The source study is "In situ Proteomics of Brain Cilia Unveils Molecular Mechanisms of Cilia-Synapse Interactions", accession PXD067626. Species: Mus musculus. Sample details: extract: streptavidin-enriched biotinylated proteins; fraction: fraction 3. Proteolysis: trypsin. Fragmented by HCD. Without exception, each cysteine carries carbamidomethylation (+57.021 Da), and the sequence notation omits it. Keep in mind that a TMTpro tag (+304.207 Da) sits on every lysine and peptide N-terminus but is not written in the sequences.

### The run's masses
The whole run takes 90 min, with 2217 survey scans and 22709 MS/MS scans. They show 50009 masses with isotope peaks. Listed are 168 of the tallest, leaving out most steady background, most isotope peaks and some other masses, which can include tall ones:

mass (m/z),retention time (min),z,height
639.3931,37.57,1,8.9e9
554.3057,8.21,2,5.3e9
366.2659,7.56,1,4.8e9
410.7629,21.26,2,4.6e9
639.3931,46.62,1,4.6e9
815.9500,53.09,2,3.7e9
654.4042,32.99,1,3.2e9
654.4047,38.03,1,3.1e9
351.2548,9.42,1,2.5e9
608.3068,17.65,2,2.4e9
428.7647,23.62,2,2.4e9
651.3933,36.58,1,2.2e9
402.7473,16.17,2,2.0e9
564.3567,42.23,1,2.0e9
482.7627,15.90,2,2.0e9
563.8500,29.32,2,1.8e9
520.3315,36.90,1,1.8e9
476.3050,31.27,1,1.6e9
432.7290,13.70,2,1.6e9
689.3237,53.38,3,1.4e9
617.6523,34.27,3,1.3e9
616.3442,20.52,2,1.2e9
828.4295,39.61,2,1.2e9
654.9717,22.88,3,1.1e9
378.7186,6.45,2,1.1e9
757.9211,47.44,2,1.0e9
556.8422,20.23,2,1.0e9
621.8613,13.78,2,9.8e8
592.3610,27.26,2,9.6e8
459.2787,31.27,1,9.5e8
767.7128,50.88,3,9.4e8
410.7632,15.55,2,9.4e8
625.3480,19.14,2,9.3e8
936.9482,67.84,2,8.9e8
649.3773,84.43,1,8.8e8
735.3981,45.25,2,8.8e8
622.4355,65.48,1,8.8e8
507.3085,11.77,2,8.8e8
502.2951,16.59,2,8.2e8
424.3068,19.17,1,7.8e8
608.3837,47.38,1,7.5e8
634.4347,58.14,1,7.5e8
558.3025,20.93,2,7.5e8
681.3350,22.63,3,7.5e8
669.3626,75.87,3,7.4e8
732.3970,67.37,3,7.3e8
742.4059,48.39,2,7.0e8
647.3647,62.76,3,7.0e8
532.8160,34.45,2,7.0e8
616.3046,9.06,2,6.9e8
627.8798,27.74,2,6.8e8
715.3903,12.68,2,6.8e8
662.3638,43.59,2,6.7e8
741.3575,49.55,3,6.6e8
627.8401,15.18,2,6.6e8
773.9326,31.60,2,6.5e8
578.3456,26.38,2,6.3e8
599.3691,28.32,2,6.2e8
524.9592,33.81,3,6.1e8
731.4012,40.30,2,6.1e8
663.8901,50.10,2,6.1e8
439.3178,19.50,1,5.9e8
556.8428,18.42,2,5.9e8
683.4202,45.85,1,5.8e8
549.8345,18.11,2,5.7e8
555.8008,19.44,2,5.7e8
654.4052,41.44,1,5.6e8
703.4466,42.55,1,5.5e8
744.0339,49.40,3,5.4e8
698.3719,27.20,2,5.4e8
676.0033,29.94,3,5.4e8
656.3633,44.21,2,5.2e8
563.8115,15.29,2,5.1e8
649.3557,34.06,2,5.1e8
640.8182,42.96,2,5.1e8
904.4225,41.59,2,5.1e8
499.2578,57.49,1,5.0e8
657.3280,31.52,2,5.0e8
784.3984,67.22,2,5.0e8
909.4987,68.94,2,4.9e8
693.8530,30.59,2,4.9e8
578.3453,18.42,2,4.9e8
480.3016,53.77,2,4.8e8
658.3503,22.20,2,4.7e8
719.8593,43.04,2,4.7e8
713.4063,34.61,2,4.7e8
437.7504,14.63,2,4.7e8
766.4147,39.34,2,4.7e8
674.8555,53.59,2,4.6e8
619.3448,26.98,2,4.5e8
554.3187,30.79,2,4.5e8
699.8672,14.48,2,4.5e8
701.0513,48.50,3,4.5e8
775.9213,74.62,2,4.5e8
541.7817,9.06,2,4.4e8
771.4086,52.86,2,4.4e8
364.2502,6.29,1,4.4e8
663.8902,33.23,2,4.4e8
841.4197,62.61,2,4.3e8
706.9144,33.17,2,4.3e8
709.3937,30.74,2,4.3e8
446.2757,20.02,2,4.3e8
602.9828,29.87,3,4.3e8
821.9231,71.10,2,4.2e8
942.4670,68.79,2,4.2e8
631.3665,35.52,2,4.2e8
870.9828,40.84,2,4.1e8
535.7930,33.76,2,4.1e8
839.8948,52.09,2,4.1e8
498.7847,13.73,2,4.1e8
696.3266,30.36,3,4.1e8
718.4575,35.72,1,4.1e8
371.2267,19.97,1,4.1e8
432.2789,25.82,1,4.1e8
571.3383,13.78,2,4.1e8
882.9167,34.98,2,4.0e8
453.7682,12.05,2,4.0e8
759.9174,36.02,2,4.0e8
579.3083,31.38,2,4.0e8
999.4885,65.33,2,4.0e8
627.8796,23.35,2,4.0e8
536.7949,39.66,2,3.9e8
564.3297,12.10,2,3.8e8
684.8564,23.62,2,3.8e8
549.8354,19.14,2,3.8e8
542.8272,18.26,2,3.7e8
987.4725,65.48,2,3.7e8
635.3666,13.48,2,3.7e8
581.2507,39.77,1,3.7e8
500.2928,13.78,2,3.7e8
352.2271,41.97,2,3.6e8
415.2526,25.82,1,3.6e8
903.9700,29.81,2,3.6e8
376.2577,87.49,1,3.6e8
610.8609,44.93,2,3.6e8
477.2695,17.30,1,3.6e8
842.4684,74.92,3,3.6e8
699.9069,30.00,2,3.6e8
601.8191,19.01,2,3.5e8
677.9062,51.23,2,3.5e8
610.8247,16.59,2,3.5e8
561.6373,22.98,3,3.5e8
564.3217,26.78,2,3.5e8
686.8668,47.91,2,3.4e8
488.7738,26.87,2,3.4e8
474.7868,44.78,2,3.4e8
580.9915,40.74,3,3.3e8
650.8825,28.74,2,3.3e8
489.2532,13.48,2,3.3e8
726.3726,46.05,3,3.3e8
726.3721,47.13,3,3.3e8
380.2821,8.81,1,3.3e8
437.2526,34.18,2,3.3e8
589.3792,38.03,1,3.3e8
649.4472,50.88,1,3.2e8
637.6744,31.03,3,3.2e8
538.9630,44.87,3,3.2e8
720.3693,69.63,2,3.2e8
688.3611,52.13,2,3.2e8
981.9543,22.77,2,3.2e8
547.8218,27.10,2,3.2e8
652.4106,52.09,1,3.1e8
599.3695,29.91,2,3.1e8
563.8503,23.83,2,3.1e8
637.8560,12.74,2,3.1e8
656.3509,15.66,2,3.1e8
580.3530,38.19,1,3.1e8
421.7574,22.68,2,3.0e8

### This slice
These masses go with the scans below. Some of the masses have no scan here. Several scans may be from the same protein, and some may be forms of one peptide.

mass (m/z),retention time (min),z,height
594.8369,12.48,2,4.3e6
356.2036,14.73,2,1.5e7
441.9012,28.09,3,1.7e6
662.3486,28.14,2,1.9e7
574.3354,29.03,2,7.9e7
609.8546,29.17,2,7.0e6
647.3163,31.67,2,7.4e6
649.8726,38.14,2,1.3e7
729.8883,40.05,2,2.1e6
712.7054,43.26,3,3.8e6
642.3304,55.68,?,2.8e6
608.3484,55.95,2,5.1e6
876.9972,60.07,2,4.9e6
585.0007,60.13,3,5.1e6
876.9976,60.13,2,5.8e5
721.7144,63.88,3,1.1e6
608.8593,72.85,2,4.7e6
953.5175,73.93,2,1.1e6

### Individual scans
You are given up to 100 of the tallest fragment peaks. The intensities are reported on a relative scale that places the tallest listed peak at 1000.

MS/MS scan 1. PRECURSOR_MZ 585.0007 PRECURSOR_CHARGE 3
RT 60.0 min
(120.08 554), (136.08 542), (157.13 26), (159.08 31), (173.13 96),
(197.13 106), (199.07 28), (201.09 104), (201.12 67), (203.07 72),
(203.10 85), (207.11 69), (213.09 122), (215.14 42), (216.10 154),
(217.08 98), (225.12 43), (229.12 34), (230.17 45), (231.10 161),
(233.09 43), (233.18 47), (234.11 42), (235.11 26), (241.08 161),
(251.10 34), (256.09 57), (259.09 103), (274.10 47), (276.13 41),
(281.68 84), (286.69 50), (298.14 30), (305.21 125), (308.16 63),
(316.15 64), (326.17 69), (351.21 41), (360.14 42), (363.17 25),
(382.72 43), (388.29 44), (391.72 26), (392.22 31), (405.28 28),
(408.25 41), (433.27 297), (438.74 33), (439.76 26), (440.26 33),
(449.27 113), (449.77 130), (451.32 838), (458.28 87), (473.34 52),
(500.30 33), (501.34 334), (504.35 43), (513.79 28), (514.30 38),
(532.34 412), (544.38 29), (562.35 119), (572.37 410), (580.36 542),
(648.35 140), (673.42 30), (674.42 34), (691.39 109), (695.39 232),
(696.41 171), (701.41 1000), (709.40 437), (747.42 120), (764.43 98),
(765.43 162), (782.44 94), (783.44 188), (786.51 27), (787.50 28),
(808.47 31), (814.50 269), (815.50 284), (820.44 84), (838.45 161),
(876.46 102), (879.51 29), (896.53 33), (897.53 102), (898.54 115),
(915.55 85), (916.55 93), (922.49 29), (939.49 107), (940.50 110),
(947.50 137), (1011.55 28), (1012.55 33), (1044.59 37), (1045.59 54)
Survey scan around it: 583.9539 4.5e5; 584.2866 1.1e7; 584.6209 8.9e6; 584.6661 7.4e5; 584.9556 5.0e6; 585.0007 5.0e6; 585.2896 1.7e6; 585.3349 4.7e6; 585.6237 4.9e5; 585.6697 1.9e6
Proposed peptides:
1. PVAELTEEEK (99%)
From: Small ribosomal subunit protein uS7m (Mrps7, Q80X85)
Fragment annotation: y2-H2O(2+) at 281.68, whole tag at 305.21, internal-TEE at 360.14, y1 at 451.32, a2 at 473.34, b2 at 501.34, a3 at 544.38, y2-H2O at 562.35, b3 at 572.37, y2 at 580.36, a4 at 673.42, y3-H2O at 691.39, b4 at 701.41, y3 at 709.40, a5 at 786.51, b5 at 814.50, b5 isotope at 815.50, y4-H2O at 820.44, y4 at 838.45, b6-H2O at 897.53, b6-H2O isotope at 898.54, b6 at 915.55, b6 isotope at 916.55, y5 at 939.49, y5 isotope at 940.50, b7 at 1044.59

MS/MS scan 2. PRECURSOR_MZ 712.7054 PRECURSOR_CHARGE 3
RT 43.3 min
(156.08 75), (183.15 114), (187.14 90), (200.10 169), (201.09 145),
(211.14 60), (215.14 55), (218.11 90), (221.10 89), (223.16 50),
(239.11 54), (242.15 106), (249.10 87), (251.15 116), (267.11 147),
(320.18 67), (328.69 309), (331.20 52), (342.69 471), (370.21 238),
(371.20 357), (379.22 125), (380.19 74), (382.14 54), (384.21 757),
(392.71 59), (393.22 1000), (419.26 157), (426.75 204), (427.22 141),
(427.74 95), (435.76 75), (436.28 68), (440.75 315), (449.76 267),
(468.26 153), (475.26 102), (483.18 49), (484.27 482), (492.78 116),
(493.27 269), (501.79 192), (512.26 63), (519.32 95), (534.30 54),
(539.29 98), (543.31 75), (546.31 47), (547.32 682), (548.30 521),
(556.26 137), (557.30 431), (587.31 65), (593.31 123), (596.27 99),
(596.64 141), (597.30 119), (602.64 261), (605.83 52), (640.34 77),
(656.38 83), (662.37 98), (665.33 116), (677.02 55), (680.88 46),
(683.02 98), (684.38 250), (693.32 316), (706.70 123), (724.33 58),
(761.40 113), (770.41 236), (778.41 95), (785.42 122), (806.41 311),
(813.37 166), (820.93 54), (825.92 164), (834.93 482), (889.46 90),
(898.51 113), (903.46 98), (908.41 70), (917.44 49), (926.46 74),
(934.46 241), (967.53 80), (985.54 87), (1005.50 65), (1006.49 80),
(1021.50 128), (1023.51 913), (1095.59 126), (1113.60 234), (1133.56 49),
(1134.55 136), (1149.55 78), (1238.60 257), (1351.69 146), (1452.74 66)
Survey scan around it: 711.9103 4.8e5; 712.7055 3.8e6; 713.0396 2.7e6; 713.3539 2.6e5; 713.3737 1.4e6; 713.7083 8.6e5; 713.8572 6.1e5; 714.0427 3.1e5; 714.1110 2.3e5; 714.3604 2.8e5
Proposed peptides:
1. NQHTLSQPLTDEHLQA (99%)
From: EPM2A-interacting protein 1 (Epm2aip1, Q8VEH5)
Fragment annotation: internal-PL-CO at 183.15, internal-TL-CO at 187.14, y2-H2O at 200.10, y2-NH3 at 201.09, internal-PL at 211.14, internal-TL at 215.14, y2 at 218.11, internal-HT-H2O at 221.10, internal-HL-CO at 223.16, internal-HT at 239.11, internal-LQ at 242.15, internal-EH-H2O at 249.10, internal-HL at 251.15, internal-EH at 267.11, y3 at 331.20, b3(2+) at 342.69, internal-EHL at 380.19, internal-DEH at 382.14, b4-H2O(2+) at 384.21, b4(2+) at 393.22, b1 at 419.26, internal-PLTD at 427.22, b5-H2O(2+) at 440.75, b5(2+) at 449.76, y4 at 468.26, internal-TDEH at 483.18, b6-H2O(2+) at 484.27, b6(2+) at 493.27, y9(2+) at 512.26, a2 at 519.32, b2 at 547.32, b7-H2O(2+) at 548.30, internal-PLTDE at 556.26, b7(2+) at 557.30, y5 at 597.30, b8(2+) at 605.83, a3 at 656.38, b9(2+) at 662.37, b3 at 684.38, internal-PLTDEH at 693.32, prec-H2O(3+) at 706.70, b11-H2O(2+) at 761.40, b11(2+) at 770.41, b4 at 785.42, y7 at 813.37, b12-H2O(2+) at 825.92, b12(2+) at 834.93, b5 at 898.51, b13(2+) at 903.46, y8 at 926.46, b6-H2O at 967.53, b6 at 985.54, y9-H2O at 1005.50, y9-NH3 at 1006.49, y9 at 1023.51, b7-H2O at 1095.59, b7 at 1113.60, y10-H2O at 1133.56, y10-NH3 at 1134.55, y11 at 1238.60, y12 at 1351.69, y13 at 1452.74

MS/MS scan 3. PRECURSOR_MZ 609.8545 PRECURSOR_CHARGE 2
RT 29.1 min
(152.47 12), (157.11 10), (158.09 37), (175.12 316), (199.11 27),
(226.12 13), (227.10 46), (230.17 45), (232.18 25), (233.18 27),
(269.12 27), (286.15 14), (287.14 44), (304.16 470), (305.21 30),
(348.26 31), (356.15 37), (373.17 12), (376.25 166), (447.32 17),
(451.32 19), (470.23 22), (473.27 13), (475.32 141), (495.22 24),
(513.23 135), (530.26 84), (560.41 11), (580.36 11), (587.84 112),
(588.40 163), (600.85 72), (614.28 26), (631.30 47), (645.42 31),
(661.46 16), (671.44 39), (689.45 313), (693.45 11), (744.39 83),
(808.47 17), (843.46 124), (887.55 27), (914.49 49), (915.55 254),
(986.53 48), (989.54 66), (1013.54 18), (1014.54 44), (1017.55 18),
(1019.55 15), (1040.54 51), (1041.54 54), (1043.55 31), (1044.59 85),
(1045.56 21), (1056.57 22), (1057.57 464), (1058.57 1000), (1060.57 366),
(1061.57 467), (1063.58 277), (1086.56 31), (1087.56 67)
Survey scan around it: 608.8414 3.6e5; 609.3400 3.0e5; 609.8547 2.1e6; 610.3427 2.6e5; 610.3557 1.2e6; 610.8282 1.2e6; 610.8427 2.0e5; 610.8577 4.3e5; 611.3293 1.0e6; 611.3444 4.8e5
Proposed peptides:
1. AVLTPEER (99%)
From: EPM2A-interacting protein 1 (Epm2aip1, Q8VEH5)
Fragment annotation: y1-H2O at 157.11, y1-NH3 at 158.09, y1 at 175.12, internal-TP at 199.11, internal-PE at 227.10, y2-H2O at 286.15, y2-NH3 at 287.14, y2 at 304.16, whole tag at 305.21, a1 at 348.26, internal-PEE at 356.15, b1 at 376.25, a2 at 447.32, b2 at 475.32, y4-NH3 at 513.23, y4 at 530.26, a3 at 560.41, b3 at 588.40, prec-H2O(2+) at 600.85, y5-NH3 at 614.28, y5 at 631.30, a4 at 661.46, b4-H2O at 671.44, b4 at 689.45, y6 at 744.39, y7 at 843.46, a6 at 887.55, b6 at 915.55, b7 at 1044.59

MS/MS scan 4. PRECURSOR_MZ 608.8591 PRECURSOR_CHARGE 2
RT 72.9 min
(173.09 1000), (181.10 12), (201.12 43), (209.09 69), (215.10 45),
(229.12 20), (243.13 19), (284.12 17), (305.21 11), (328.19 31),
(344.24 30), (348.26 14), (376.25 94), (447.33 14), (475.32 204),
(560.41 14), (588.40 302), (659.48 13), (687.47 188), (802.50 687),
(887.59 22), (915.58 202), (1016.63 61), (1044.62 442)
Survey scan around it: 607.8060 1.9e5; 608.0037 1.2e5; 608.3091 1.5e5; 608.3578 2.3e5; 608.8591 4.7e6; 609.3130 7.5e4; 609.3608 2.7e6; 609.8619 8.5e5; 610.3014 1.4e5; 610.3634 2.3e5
Proposed peptides:
1. AVLVDLEPG (99%)
From: Tubulin beta-4A chain (Tubb4a, Q9D6F9) (or a close relative)
Fragment annotation: y2 at 173.09, internal-DL-CO at 201.12, internal-VD at 215.10, internal-DL at 229.12, internal-LE at 243.13, y3-H2O at 284.12, whole tag at 305.21, internal-LVD at 328.19, a1 at 348.26, b1 at 376.25, a2 at 447.33, b2 at 475.32, a3 at 560.41, b3 at 588.40, a4 at 659.48, b4 at 687.47, b5 at 802.50, a6 at 887.59, b6 at 915.58, a7 at 1016.63, b7 at 1044.62

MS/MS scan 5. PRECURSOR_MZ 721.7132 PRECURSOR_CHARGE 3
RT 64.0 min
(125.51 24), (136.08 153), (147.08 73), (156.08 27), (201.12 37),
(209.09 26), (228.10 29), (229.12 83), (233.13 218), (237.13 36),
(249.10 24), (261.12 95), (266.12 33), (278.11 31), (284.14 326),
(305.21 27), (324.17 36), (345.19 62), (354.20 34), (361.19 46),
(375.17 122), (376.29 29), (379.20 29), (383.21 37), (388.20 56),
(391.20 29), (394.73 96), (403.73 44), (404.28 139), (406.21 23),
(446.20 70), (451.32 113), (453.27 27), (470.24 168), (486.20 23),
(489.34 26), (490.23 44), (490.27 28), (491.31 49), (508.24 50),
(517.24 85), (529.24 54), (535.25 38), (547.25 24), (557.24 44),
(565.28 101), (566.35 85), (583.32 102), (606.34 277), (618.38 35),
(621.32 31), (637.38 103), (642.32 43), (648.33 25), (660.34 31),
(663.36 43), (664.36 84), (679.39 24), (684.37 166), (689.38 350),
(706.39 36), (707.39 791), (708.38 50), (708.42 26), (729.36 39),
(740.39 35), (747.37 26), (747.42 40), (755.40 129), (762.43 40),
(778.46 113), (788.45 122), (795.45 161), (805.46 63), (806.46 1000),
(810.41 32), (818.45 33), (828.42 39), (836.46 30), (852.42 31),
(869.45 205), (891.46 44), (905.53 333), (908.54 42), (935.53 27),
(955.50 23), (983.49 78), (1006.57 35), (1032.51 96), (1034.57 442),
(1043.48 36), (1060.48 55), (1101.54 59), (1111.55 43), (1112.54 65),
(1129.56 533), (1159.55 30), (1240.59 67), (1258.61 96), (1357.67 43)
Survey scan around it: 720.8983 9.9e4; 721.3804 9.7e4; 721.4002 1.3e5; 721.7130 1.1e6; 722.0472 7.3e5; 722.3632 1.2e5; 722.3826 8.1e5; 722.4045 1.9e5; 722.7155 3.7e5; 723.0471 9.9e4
Proposed peptides:
1. VSDTVVEPYNATLSVHQ (99%)
From: Tubulin beta-4A chain (Tubb4a, Q9D6F9) (or a close relative)
Fragment annotation: imm(Y) at 136.08, y1 at 147.08, internal-TV at 201.12, internal-VE at 229.12, internal-PY-CO at 233.13, internal-VH at 237.13, internal-PY at 261.12, y2-H2O at 266.12, internal-YN at 278.11, y2 at 284.14, whole tag at 305.21, internal-SVH at 324.17, internal-PYN at 375.17, a1 at 376.29, y3 at 383.21, b1 at 404.28, internal-PYNA at 446.20, y4 at 470.24, b2 at 491.31, internal-PYNAT at 547.25, y10(2+) at 565.28, y5 at 583.32, b3 at 606.34, internal-PYNATL at 660.34, a4 at 679.39, y6 at 684.37, b4-H2O at 689.38, b4 at 707.39, y7 at 755.40, a5 at 778.46, b5-H2O at 788.45, b5 at 806.46, y8-NH3 at 852.42, y8 at 869.45, b6 at 905.53, a7 at 1006.57, y9 at 1032.51, b7 at 1034.57, y10-H2O at 1111.55, y10-NH3 at 1112.54, y10 at 1129.56, y11-H2O at 1240.59, y11 at 1258.61, y12 at 1357.67

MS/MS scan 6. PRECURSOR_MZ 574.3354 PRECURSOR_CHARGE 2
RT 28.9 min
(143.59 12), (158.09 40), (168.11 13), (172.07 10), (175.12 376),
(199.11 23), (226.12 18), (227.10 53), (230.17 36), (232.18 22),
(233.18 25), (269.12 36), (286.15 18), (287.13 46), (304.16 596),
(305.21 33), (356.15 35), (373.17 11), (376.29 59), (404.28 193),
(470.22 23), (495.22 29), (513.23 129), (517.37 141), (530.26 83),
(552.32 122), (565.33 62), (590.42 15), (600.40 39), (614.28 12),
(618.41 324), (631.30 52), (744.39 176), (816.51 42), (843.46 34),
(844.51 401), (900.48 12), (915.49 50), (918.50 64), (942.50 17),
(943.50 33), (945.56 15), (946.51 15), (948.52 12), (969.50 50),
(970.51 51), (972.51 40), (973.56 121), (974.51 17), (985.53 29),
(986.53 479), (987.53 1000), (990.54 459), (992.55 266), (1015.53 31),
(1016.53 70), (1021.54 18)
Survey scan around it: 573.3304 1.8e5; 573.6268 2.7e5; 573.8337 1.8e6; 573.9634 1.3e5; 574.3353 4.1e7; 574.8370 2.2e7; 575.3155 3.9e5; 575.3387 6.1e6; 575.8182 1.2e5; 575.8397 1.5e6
Against scan 3, this peptide measures about 71.04 Da lighter. The peaks in common include that scan's y1, y2, y4, y5 and y6. Shifted by that mass: that scan's b2 to 404.28 (b1 here), b3 to 517.37 (b2 here), b4 to 618.41 (b3 here), b6 to 844.51 (b5 here), b7 to 973.56 (b6 here).
Proposed peptides:
1. VLTPEER (98%)
From: EPM2A-interacting protein 1 (Epm2aip1, Q8VEH5)
Fragment annotation: y1-NH3 at 158.09, y1 at 175.12, internal-TP at 199.11, internal-PE at 227.10, y2-H2O at 286.15, y2-NH3 at 287.13, y2 at 304.16, whole tag at 305.21, internal-PEE at 356.15, a1 at 376.29, b1 at 404.28, y4-NH3 at 513.23, b2 at 517.37, y4 at 530.26, prec-H2O(2+) at 565.33, a3 at 590.42, b3-H2O at 600.40, y5-NH3 at 614.28, b3 at 618.41, y5 at 631.30, y6 at 744.39, a5 at 816.51, b5 at 844.51, a6 at 945.56, b6 at 973.56

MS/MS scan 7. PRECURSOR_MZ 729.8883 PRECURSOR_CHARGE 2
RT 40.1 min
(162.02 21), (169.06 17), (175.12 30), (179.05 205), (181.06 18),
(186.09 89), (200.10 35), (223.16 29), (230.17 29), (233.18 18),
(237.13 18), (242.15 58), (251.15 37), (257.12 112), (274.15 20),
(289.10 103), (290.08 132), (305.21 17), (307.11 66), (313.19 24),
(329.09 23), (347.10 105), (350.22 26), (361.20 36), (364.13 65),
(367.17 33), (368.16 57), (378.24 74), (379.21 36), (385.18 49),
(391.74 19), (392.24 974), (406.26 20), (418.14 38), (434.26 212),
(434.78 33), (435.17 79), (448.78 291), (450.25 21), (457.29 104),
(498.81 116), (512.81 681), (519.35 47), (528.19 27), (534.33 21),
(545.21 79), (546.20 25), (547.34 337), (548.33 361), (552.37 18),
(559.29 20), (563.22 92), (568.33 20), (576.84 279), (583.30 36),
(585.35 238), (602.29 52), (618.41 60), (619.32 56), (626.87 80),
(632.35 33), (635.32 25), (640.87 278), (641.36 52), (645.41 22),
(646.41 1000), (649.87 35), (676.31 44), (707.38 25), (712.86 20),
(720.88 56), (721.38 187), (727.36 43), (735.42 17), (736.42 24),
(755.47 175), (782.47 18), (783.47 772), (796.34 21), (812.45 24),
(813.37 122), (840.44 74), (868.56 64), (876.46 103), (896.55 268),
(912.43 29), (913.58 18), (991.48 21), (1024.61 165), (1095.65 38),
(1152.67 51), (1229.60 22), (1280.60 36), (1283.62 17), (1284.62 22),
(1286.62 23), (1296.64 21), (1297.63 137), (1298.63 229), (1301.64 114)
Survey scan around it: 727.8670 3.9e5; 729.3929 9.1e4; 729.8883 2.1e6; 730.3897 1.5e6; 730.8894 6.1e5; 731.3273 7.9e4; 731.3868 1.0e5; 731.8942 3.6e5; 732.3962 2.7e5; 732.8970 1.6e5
Proposed peptides:
1. EIVHIQAGQC (50%)
2. EIVHLQAGQC (50%)
Mass alone cannot separate the I and L versions.
From: Tubulin beta-4A chain (Tubb4a, Q9D6F9) (or a close relative)
Fragment annotation for the leading candidate: y1 at 179.05, internal-GQ at 186.09, internal-QA at 200.10, internal-HI-CO at 223.16, internal-VH at 237.13, internal-IQ at 242.15, internal-HI at 251.15, internal-QAG at 257.12, y2-H2O at 289.10, y2-NH3 at 290.08, whole tag at 305.21, y2 at 307.11, internal-IQA at 313.19, y3-NH3 at 347.10, internal-IVH at 350.22, y3 at 364.13, internal-HIQ at 379.21, internal-QAGQ at 385.18, a1 at 406.26, y4-NH3 at 418.14, b1 at 434.26, y4 at 435.17, b5(2+) at 448.78, internal-HIQA at 450.25, b6(2+) at 512.81, a2 at 519.35, y5-NH3 at 546.20, b2 at 547.34, b7(2+) at 548.33, y5 at 563.22, b8-NH3(2+) at 568.33, b8(2+) at 576.84, a3 at 618.41, b9-NH3(2+) at 632.35, b9(2+) at 640.87, b3 at 646.41, y6 at 676.31, prec-H2O(2+) at 720.88, prec-NH3(2+) at 721.38, a4 at 755.47, b4 at 783.47, y7-NH3 at 796.34, y7 at 813.37, a5 at 868.56, b5 at 896.55, y8 at 912.43, b6 at 1024.61, b7 at 1095.65, b8 at 1152.67

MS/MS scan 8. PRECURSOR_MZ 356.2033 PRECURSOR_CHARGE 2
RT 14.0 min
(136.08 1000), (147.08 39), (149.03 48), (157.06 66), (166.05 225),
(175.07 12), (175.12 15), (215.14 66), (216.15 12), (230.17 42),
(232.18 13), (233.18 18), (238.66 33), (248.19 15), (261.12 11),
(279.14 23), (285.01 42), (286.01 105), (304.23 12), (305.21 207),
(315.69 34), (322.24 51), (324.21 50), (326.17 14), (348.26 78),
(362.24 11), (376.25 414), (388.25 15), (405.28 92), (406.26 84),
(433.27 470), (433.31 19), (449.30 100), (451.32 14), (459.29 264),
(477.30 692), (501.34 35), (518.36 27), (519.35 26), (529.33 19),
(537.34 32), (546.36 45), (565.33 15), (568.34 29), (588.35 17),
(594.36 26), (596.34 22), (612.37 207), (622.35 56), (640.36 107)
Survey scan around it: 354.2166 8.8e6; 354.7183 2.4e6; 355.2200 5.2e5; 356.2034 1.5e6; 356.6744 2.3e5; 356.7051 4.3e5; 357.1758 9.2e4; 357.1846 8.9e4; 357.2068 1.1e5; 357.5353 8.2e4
Proposed peptides: no confident match

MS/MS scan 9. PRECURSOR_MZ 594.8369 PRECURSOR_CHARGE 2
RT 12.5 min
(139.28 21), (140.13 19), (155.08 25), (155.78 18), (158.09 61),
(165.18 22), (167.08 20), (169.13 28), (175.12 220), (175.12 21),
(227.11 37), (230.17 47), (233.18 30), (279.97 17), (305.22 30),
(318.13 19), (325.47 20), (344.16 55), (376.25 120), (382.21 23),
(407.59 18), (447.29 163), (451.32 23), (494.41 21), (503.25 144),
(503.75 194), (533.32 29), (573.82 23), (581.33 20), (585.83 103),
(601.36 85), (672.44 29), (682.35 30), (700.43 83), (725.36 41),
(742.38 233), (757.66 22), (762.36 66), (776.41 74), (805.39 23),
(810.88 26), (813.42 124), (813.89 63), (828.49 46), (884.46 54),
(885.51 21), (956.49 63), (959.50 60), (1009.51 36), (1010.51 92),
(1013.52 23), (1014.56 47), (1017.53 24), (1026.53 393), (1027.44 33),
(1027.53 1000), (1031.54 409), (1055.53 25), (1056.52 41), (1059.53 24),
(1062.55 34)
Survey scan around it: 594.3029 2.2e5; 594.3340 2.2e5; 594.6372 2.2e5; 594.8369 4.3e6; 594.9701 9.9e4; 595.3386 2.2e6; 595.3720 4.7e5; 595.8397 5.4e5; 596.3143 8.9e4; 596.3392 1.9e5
Proposed peptides:
1. AAPGVQGER (99%)
From: Proline-rich transmembrane protein 3 (Prrt3, Q6PE13)
Fragment annotation: y1-NH3 at 158.09, y1 at 175.12, whole tag at 305.22, y3-NH3 at 344.16, b1 at 376.25, internal-PGVQ at 382.21, b2 at 447.29, prec-H2O(2+) at 585.83, b4 at 601.36, a5 at 672.44, b5 at 700.43, y7-NH3 at 725.36, y7 at 742.38, y8 at 813.42, b6 at 828.49, b7 at 885.51, b8 at 1014.56

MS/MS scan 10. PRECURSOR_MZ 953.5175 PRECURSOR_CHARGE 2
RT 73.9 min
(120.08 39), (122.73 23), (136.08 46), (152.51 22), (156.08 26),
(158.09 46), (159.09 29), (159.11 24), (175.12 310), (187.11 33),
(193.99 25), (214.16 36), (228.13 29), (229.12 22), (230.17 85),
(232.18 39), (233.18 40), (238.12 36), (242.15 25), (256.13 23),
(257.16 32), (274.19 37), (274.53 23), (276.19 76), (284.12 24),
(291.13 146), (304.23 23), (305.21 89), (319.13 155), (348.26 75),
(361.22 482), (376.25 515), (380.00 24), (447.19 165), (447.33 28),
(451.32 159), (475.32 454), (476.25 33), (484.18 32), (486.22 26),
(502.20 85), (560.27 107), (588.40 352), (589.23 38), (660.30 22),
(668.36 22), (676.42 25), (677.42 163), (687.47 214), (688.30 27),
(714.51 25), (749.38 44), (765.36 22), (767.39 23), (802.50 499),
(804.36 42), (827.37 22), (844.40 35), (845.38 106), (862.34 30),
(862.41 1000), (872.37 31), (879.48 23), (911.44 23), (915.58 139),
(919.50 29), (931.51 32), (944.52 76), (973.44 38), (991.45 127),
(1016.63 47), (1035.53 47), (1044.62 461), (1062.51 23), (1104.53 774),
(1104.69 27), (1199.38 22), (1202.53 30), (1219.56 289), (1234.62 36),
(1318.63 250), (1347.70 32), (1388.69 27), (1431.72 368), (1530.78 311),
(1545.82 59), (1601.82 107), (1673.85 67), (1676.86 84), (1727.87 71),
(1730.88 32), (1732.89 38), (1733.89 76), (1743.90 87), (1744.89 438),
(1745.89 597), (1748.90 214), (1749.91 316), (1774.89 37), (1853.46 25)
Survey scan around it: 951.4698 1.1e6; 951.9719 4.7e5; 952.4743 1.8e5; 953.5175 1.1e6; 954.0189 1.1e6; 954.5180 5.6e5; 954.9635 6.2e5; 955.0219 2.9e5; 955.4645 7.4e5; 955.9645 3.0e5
Relative to scan 4, the neutral mass is about 689.32 Da heavier. Shared peaks include that scan's b1, b2, b3, b4, b5, b6 and b7. Moved by the same mass: that scan's y2 to 862.41 (y8 here).
Proposed peptides:
1. AVLVDLEPGTMDSVR (99%)
From: Tubulin beta-4A chain (Tubb4a, Q9D6F9) (or a close relative)
Fragment annotation: y1-NH3 at 158.09, internal-SV-CO at 159.11, y1 at 175.12, internal-SV at 187.11, internal-DL at 229.12, internal-PGT-H2O at 238.12, internal-PGT at 256.13, y2-NH3 at 257.16, y2 at 274.19, internal-EPG at 284.12, whole tag at 305.21, a1 at 348.26, y3 at 361.22, b1 at 376.25, a2 at 447.33, b2 at 475.32, y4 at 476.25, internal-PGTMD at 502.20, b3 at 588.40, internal-PGTMDS at 589.23, b4 at 687.47, y7 at 765.36, b5 at 802.50, y8-H2O at 844.40, y8-NH3 at 845.38, y8 at 862.41, b6 at 915.58, prec-H2O(2+) at 944.52, y9-H2O at 973.44, y9 at 991.45, a7 at 1016.63, b7 at 1044.62, y10 at 1104.53, y11-NH3 at 1202.53, y11 at 1219.56, y12 at 1318.63, y13 at 1431.72, y14 at 1530.78, b12 at 1545.82

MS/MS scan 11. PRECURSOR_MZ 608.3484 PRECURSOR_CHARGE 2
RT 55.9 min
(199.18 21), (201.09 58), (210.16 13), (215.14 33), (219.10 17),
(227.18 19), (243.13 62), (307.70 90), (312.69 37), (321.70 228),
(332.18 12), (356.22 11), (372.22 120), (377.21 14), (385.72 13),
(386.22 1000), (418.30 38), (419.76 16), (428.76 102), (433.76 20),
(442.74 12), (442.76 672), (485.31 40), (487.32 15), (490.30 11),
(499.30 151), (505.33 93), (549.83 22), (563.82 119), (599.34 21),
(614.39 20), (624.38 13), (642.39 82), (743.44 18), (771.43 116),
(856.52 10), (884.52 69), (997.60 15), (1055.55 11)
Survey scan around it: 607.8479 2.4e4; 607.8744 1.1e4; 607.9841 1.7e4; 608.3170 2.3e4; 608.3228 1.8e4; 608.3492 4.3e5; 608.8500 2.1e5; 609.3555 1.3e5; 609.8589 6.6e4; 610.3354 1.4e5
Proposed peptides:
1. LSHELLEA (99%)
From: Small ribosomal subunit protein uS7m (Mrps7, Q80X85)
Fragment annotation: internal-LL-CO at 199.18, y2-H2O at 201.09, internal-EL-CO at 215.14, y2 at 219.10, internal-LL at 227.18, internal-EL at 243.13, y3 at 332.18, internal-ELL at 356.22, b4-H2O(2+) at 377.21, b4(2+) at 386.22, b1 at 418.30, b5-H2O(2+) at 433.76, b5(2+) at 442.76, b2-H2O at 487.32, b6-H2O(2+) at 490.30, b6(2+) at 499.30, b2 at 505.33, b7(2+) at 563.82, prec-H2O(2+) at 599.34, a3 at 614.39, b3-H2O at 624.38, b3 at 642.39, a4 at 743.44, b4 at 771.43, a5 at 856.52, b5 at 884.52, b6 at 997.60

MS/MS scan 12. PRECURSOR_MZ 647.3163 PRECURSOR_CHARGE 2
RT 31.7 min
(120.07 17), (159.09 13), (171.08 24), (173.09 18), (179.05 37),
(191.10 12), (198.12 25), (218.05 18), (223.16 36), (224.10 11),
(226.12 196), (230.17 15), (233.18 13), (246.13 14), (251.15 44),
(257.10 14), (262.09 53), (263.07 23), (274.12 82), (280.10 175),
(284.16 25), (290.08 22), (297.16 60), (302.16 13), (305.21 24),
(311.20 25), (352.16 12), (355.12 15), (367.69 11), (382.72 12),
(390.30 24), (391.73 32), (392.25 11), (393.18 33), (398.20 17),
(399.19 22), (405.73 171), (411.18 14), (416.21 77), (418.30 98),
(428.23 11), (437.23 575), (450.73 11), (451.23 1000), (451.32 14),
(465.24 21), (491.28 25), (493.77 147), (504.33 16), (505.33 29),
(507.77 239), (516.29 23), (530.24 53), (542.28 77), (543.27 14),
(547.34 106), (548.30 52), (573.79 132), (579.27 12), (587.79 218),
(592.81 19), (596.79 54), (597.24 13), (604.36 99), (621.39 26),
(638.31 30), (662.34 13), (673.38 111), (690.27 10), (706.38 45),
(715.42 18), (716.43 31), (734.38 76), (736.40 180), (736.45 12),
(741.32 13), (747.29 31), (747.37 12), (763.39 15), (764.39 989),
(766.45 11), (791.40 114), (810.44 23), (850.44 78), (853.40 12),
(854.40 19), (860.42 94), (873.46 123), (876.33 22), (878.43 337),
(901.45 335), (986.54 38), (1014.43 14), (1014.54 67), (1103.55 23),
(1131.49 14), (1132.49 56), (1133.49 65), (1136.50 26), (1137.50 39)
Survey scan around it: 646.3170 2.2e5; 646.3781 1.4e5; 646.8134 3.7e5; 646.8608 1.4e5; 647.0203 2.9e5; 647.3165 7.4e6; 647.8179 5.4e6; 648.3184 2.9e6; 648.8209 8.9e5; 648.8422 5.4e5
Proposed peptides:
1. IEGCHICT (99%)
From: Kinesin-like protein KIF21A (Kif21a, Q9QXL2) (or a close relative)
Fragment annotation: y1 at 120.07, internal-HI-CO at 223.16, internal-IC-CO at 246.13, internal-HI at 251.15, y2-H2O at 262.09, internal-IC at 274.12, y2 at 280.10, whole tag at 305.21, internal-GCH at 355.12, a1 at 390.30, y3 at 393.18, internal-CHI at 411.18, b1 at 418.30, b5(2+) at 451.23, b6(2+) at 507.77, y4 at 530.24, b2 at 547.34, b7(2+) at 587.79, b3 at 604.36, prec-H2O(2+) at 638.31, y5 at 690.27, a4 at 736.40, y6 at 747.29, b4 at 764.39, a5 at 873.46, y7 at 876.33, b5 at 901.45, a6 at 986.54, b6 at 1014.54

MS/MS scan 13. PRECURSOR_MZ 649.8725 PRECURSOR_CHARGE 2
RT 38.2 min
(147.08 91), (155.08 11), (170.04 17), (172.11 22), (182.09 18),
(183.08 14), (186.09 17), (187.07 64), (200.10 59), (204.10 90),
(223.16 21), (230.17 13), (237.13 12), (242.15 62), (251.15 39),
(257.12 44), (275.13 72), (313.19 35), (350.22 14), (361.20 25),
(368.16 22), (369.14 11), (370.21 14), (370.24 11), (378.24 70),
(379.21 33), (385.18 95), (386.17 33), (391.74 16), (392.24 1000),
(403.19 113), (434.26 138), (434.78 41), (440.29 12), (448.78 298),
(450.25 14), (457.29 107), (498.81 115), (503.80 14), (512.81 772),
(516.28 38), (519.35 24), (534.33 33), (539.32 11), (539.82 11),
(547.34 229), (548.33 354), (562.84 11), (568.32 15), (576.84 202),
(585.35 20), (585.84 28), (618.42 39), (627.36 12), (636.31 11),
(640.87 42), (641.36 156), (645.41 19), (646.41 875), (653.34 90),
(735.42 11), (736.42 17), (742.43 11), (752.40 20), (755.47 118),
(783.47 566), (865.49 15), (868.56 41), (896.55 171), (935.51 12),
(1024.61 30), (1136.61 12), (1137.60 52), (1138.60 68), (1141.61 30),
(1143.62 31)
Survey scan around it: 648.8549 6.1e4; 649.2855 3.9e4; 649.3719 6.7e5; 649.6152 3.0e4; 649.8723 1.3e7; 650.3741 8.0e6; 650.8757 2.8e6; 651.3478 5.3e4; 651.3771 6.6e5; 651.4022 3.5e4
Proposed peptides:
1. EIVHIQAGQ (50%)
2. EIVHLQAGQ (50%)
Mass alone cannot separate the I and L versions.
From: Tubulin beta-4A chain (Tubb4a, Q9D6F9) (or a close relative)
Fragment annotation for the leading candidate: y1 at 147.08, internal-QA-CO at 172.11, y2-H2O at 186.09, y2-NH3 at 187.07, internal-QA at 200.10, y2 at 204.10, internal-HI-CO at 223.16, internal-VH at 237.13, internal-IQ at 242.15, internal-HI at 251.15, y3-H2O at 257.12, y3 at 275.13, internal-IQA at 313.19, internal-IVH at 350.22, internal-IQAG at 370.21, internal-HIQ at 379.21, y4-H2O at 385.18, y4-NH3 at 386.17, b4(2+) at 392.24, y4 at 403.19, b1 at 434.26, b5(2+) at 448.78, internal-HIQA at 450.25, b6-H2O(2+) at 503.80, b6(2+) at 512.81, y5 at 516.28, a2 at 519.35, b7-H2O(2+) at 539.32, b7-NH3(2+) at 539.82, b2 at 547.34, b7(2+) at 548.33, b8-NH3(2+) at 568.32, b8(2+) at 576.84, a3 at 618.42, y6-NH3 at 636.31, prec-H2O(2+) at 640.87, prec-NH3(2+) at 641.36, b3 at 646.41, y6 at 653.34, y7 at 752.40, a4 at 755.47, b4 at 783.47, y8 at 865.49, a5 at 868.56, b5 at 896.55, b6 at 1024.61

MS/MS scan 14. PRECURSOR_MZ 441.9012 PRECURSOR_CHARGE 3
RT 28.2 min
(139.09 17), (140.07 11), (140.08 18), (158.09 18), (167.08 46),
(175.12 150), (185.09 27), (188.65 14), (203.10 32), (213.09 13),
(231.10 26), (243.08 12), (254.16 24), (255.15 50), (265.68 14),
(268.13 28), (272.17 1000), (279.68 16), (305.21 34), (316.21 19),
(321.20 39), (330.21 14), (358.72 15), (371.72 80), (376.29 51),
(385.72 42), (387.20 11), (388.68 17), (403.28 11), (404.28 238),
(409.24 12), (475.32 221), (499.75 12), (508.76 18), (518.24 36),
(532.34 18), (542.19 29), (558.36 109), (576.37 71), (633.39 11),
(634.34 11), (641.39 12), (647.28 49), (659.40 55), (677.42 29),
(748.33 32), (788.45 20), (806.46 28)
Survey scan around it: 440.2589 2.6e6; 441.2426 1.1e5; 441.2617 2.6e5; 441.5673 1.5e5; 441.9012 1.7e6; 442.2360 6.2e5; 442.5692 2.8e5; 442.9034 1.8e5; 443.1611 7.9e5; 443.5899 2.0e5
Proposed peptides:
1. VATTEMDPR (99%)
From: EPM2A-interacting protein 1 (Epm2aip1, Q8VEH5)
Fragment annotation: y1-NH3 at 158.09, y1 at 175.12, internal-DP-CO at 185.09, internal-TT at 203.10, internal-DP at 213.09, internal-TE at 231.10, y2-H2O at 254.16, y2-NH3 at 255.15, y2 at 272.17, whole tag at 305.21, a1 at 376.29, y3 at 387.20, b1 at 404.28, b2 at 475.32, y4 at 518.24, b3-H2O at 558.36, b3 at 576.37, y5 at 647.28, b4-H2O at 659.40, b4 at 677.42, y6 at 748.33, b5-H2O at 788.45, b5 at 806.46

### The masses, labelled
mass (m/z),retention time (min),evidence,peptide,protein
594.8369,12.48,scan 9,AAPGVQGER,Prrt3
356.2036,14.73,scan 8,unknown,-
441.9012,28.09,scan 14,VATTEMDPR,Epm2aip1
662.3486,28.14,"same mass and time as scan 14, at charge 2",VATTEMDPR,Epm2aip1
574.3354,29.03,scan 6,VLTPEER,Epm2aip1
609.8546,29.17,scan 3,AVLTPEER,Epm2aip1
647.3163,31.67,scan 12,IEGCHICT,Kif21a (or a close relative)
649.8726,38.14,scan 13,EIVHIQAGQ (I or L uncertain),Tubb4a (or a close relative)
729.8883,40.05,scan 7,EIVHIQAGQC (I or L uncertain),Tubb4a (or a close relative)
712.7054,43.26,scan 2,NQHTLSQPLTDEHLQA,Epm2aip1
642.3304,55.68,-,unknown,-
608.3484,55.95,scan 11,LSHELLEA,Mrps7
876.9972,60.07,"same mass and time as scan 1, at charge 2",PVAELTEEEK,Mrps7
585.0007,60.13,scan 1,PVAELTEEEK,Mrps7
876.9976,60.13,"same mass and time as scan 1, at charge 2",PVAELTEEEK,Mrps7
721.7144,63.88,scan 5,VSDTVVEPYNATLSVHQ,Tubb4a (or a close relative)
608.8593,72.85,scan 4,AVLVDLEPG,Tubb4a (or a close relative)
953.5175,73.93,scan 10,AVLVDLEPGTMDSVR,Tubb4a (or a close relative)

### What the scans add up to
- Scans 1 and 11: 2 peptides of Small ribosomal subunit protein uS7m (Mrps7, Q80X85). These scans cover residues 54-63 and 205-212 of its 242 residues.
- Scans 2, 3, 6 and 14: 4 peptides of EPM2A-interacting protein 1 (Epm2aip1, Q8VEH5). These scans cover residues 90-97, 568-583 and 587-595 of its 606 residues.
- Scans 4, 5, 7, 10 and 13: 5 peptides of Tubulin beta-4A chain (Tubb4a, Q9D6F9). These scans cover residues 3-12, 63-77 and 175-191 of its 444 residues. Each could also come from a close relative.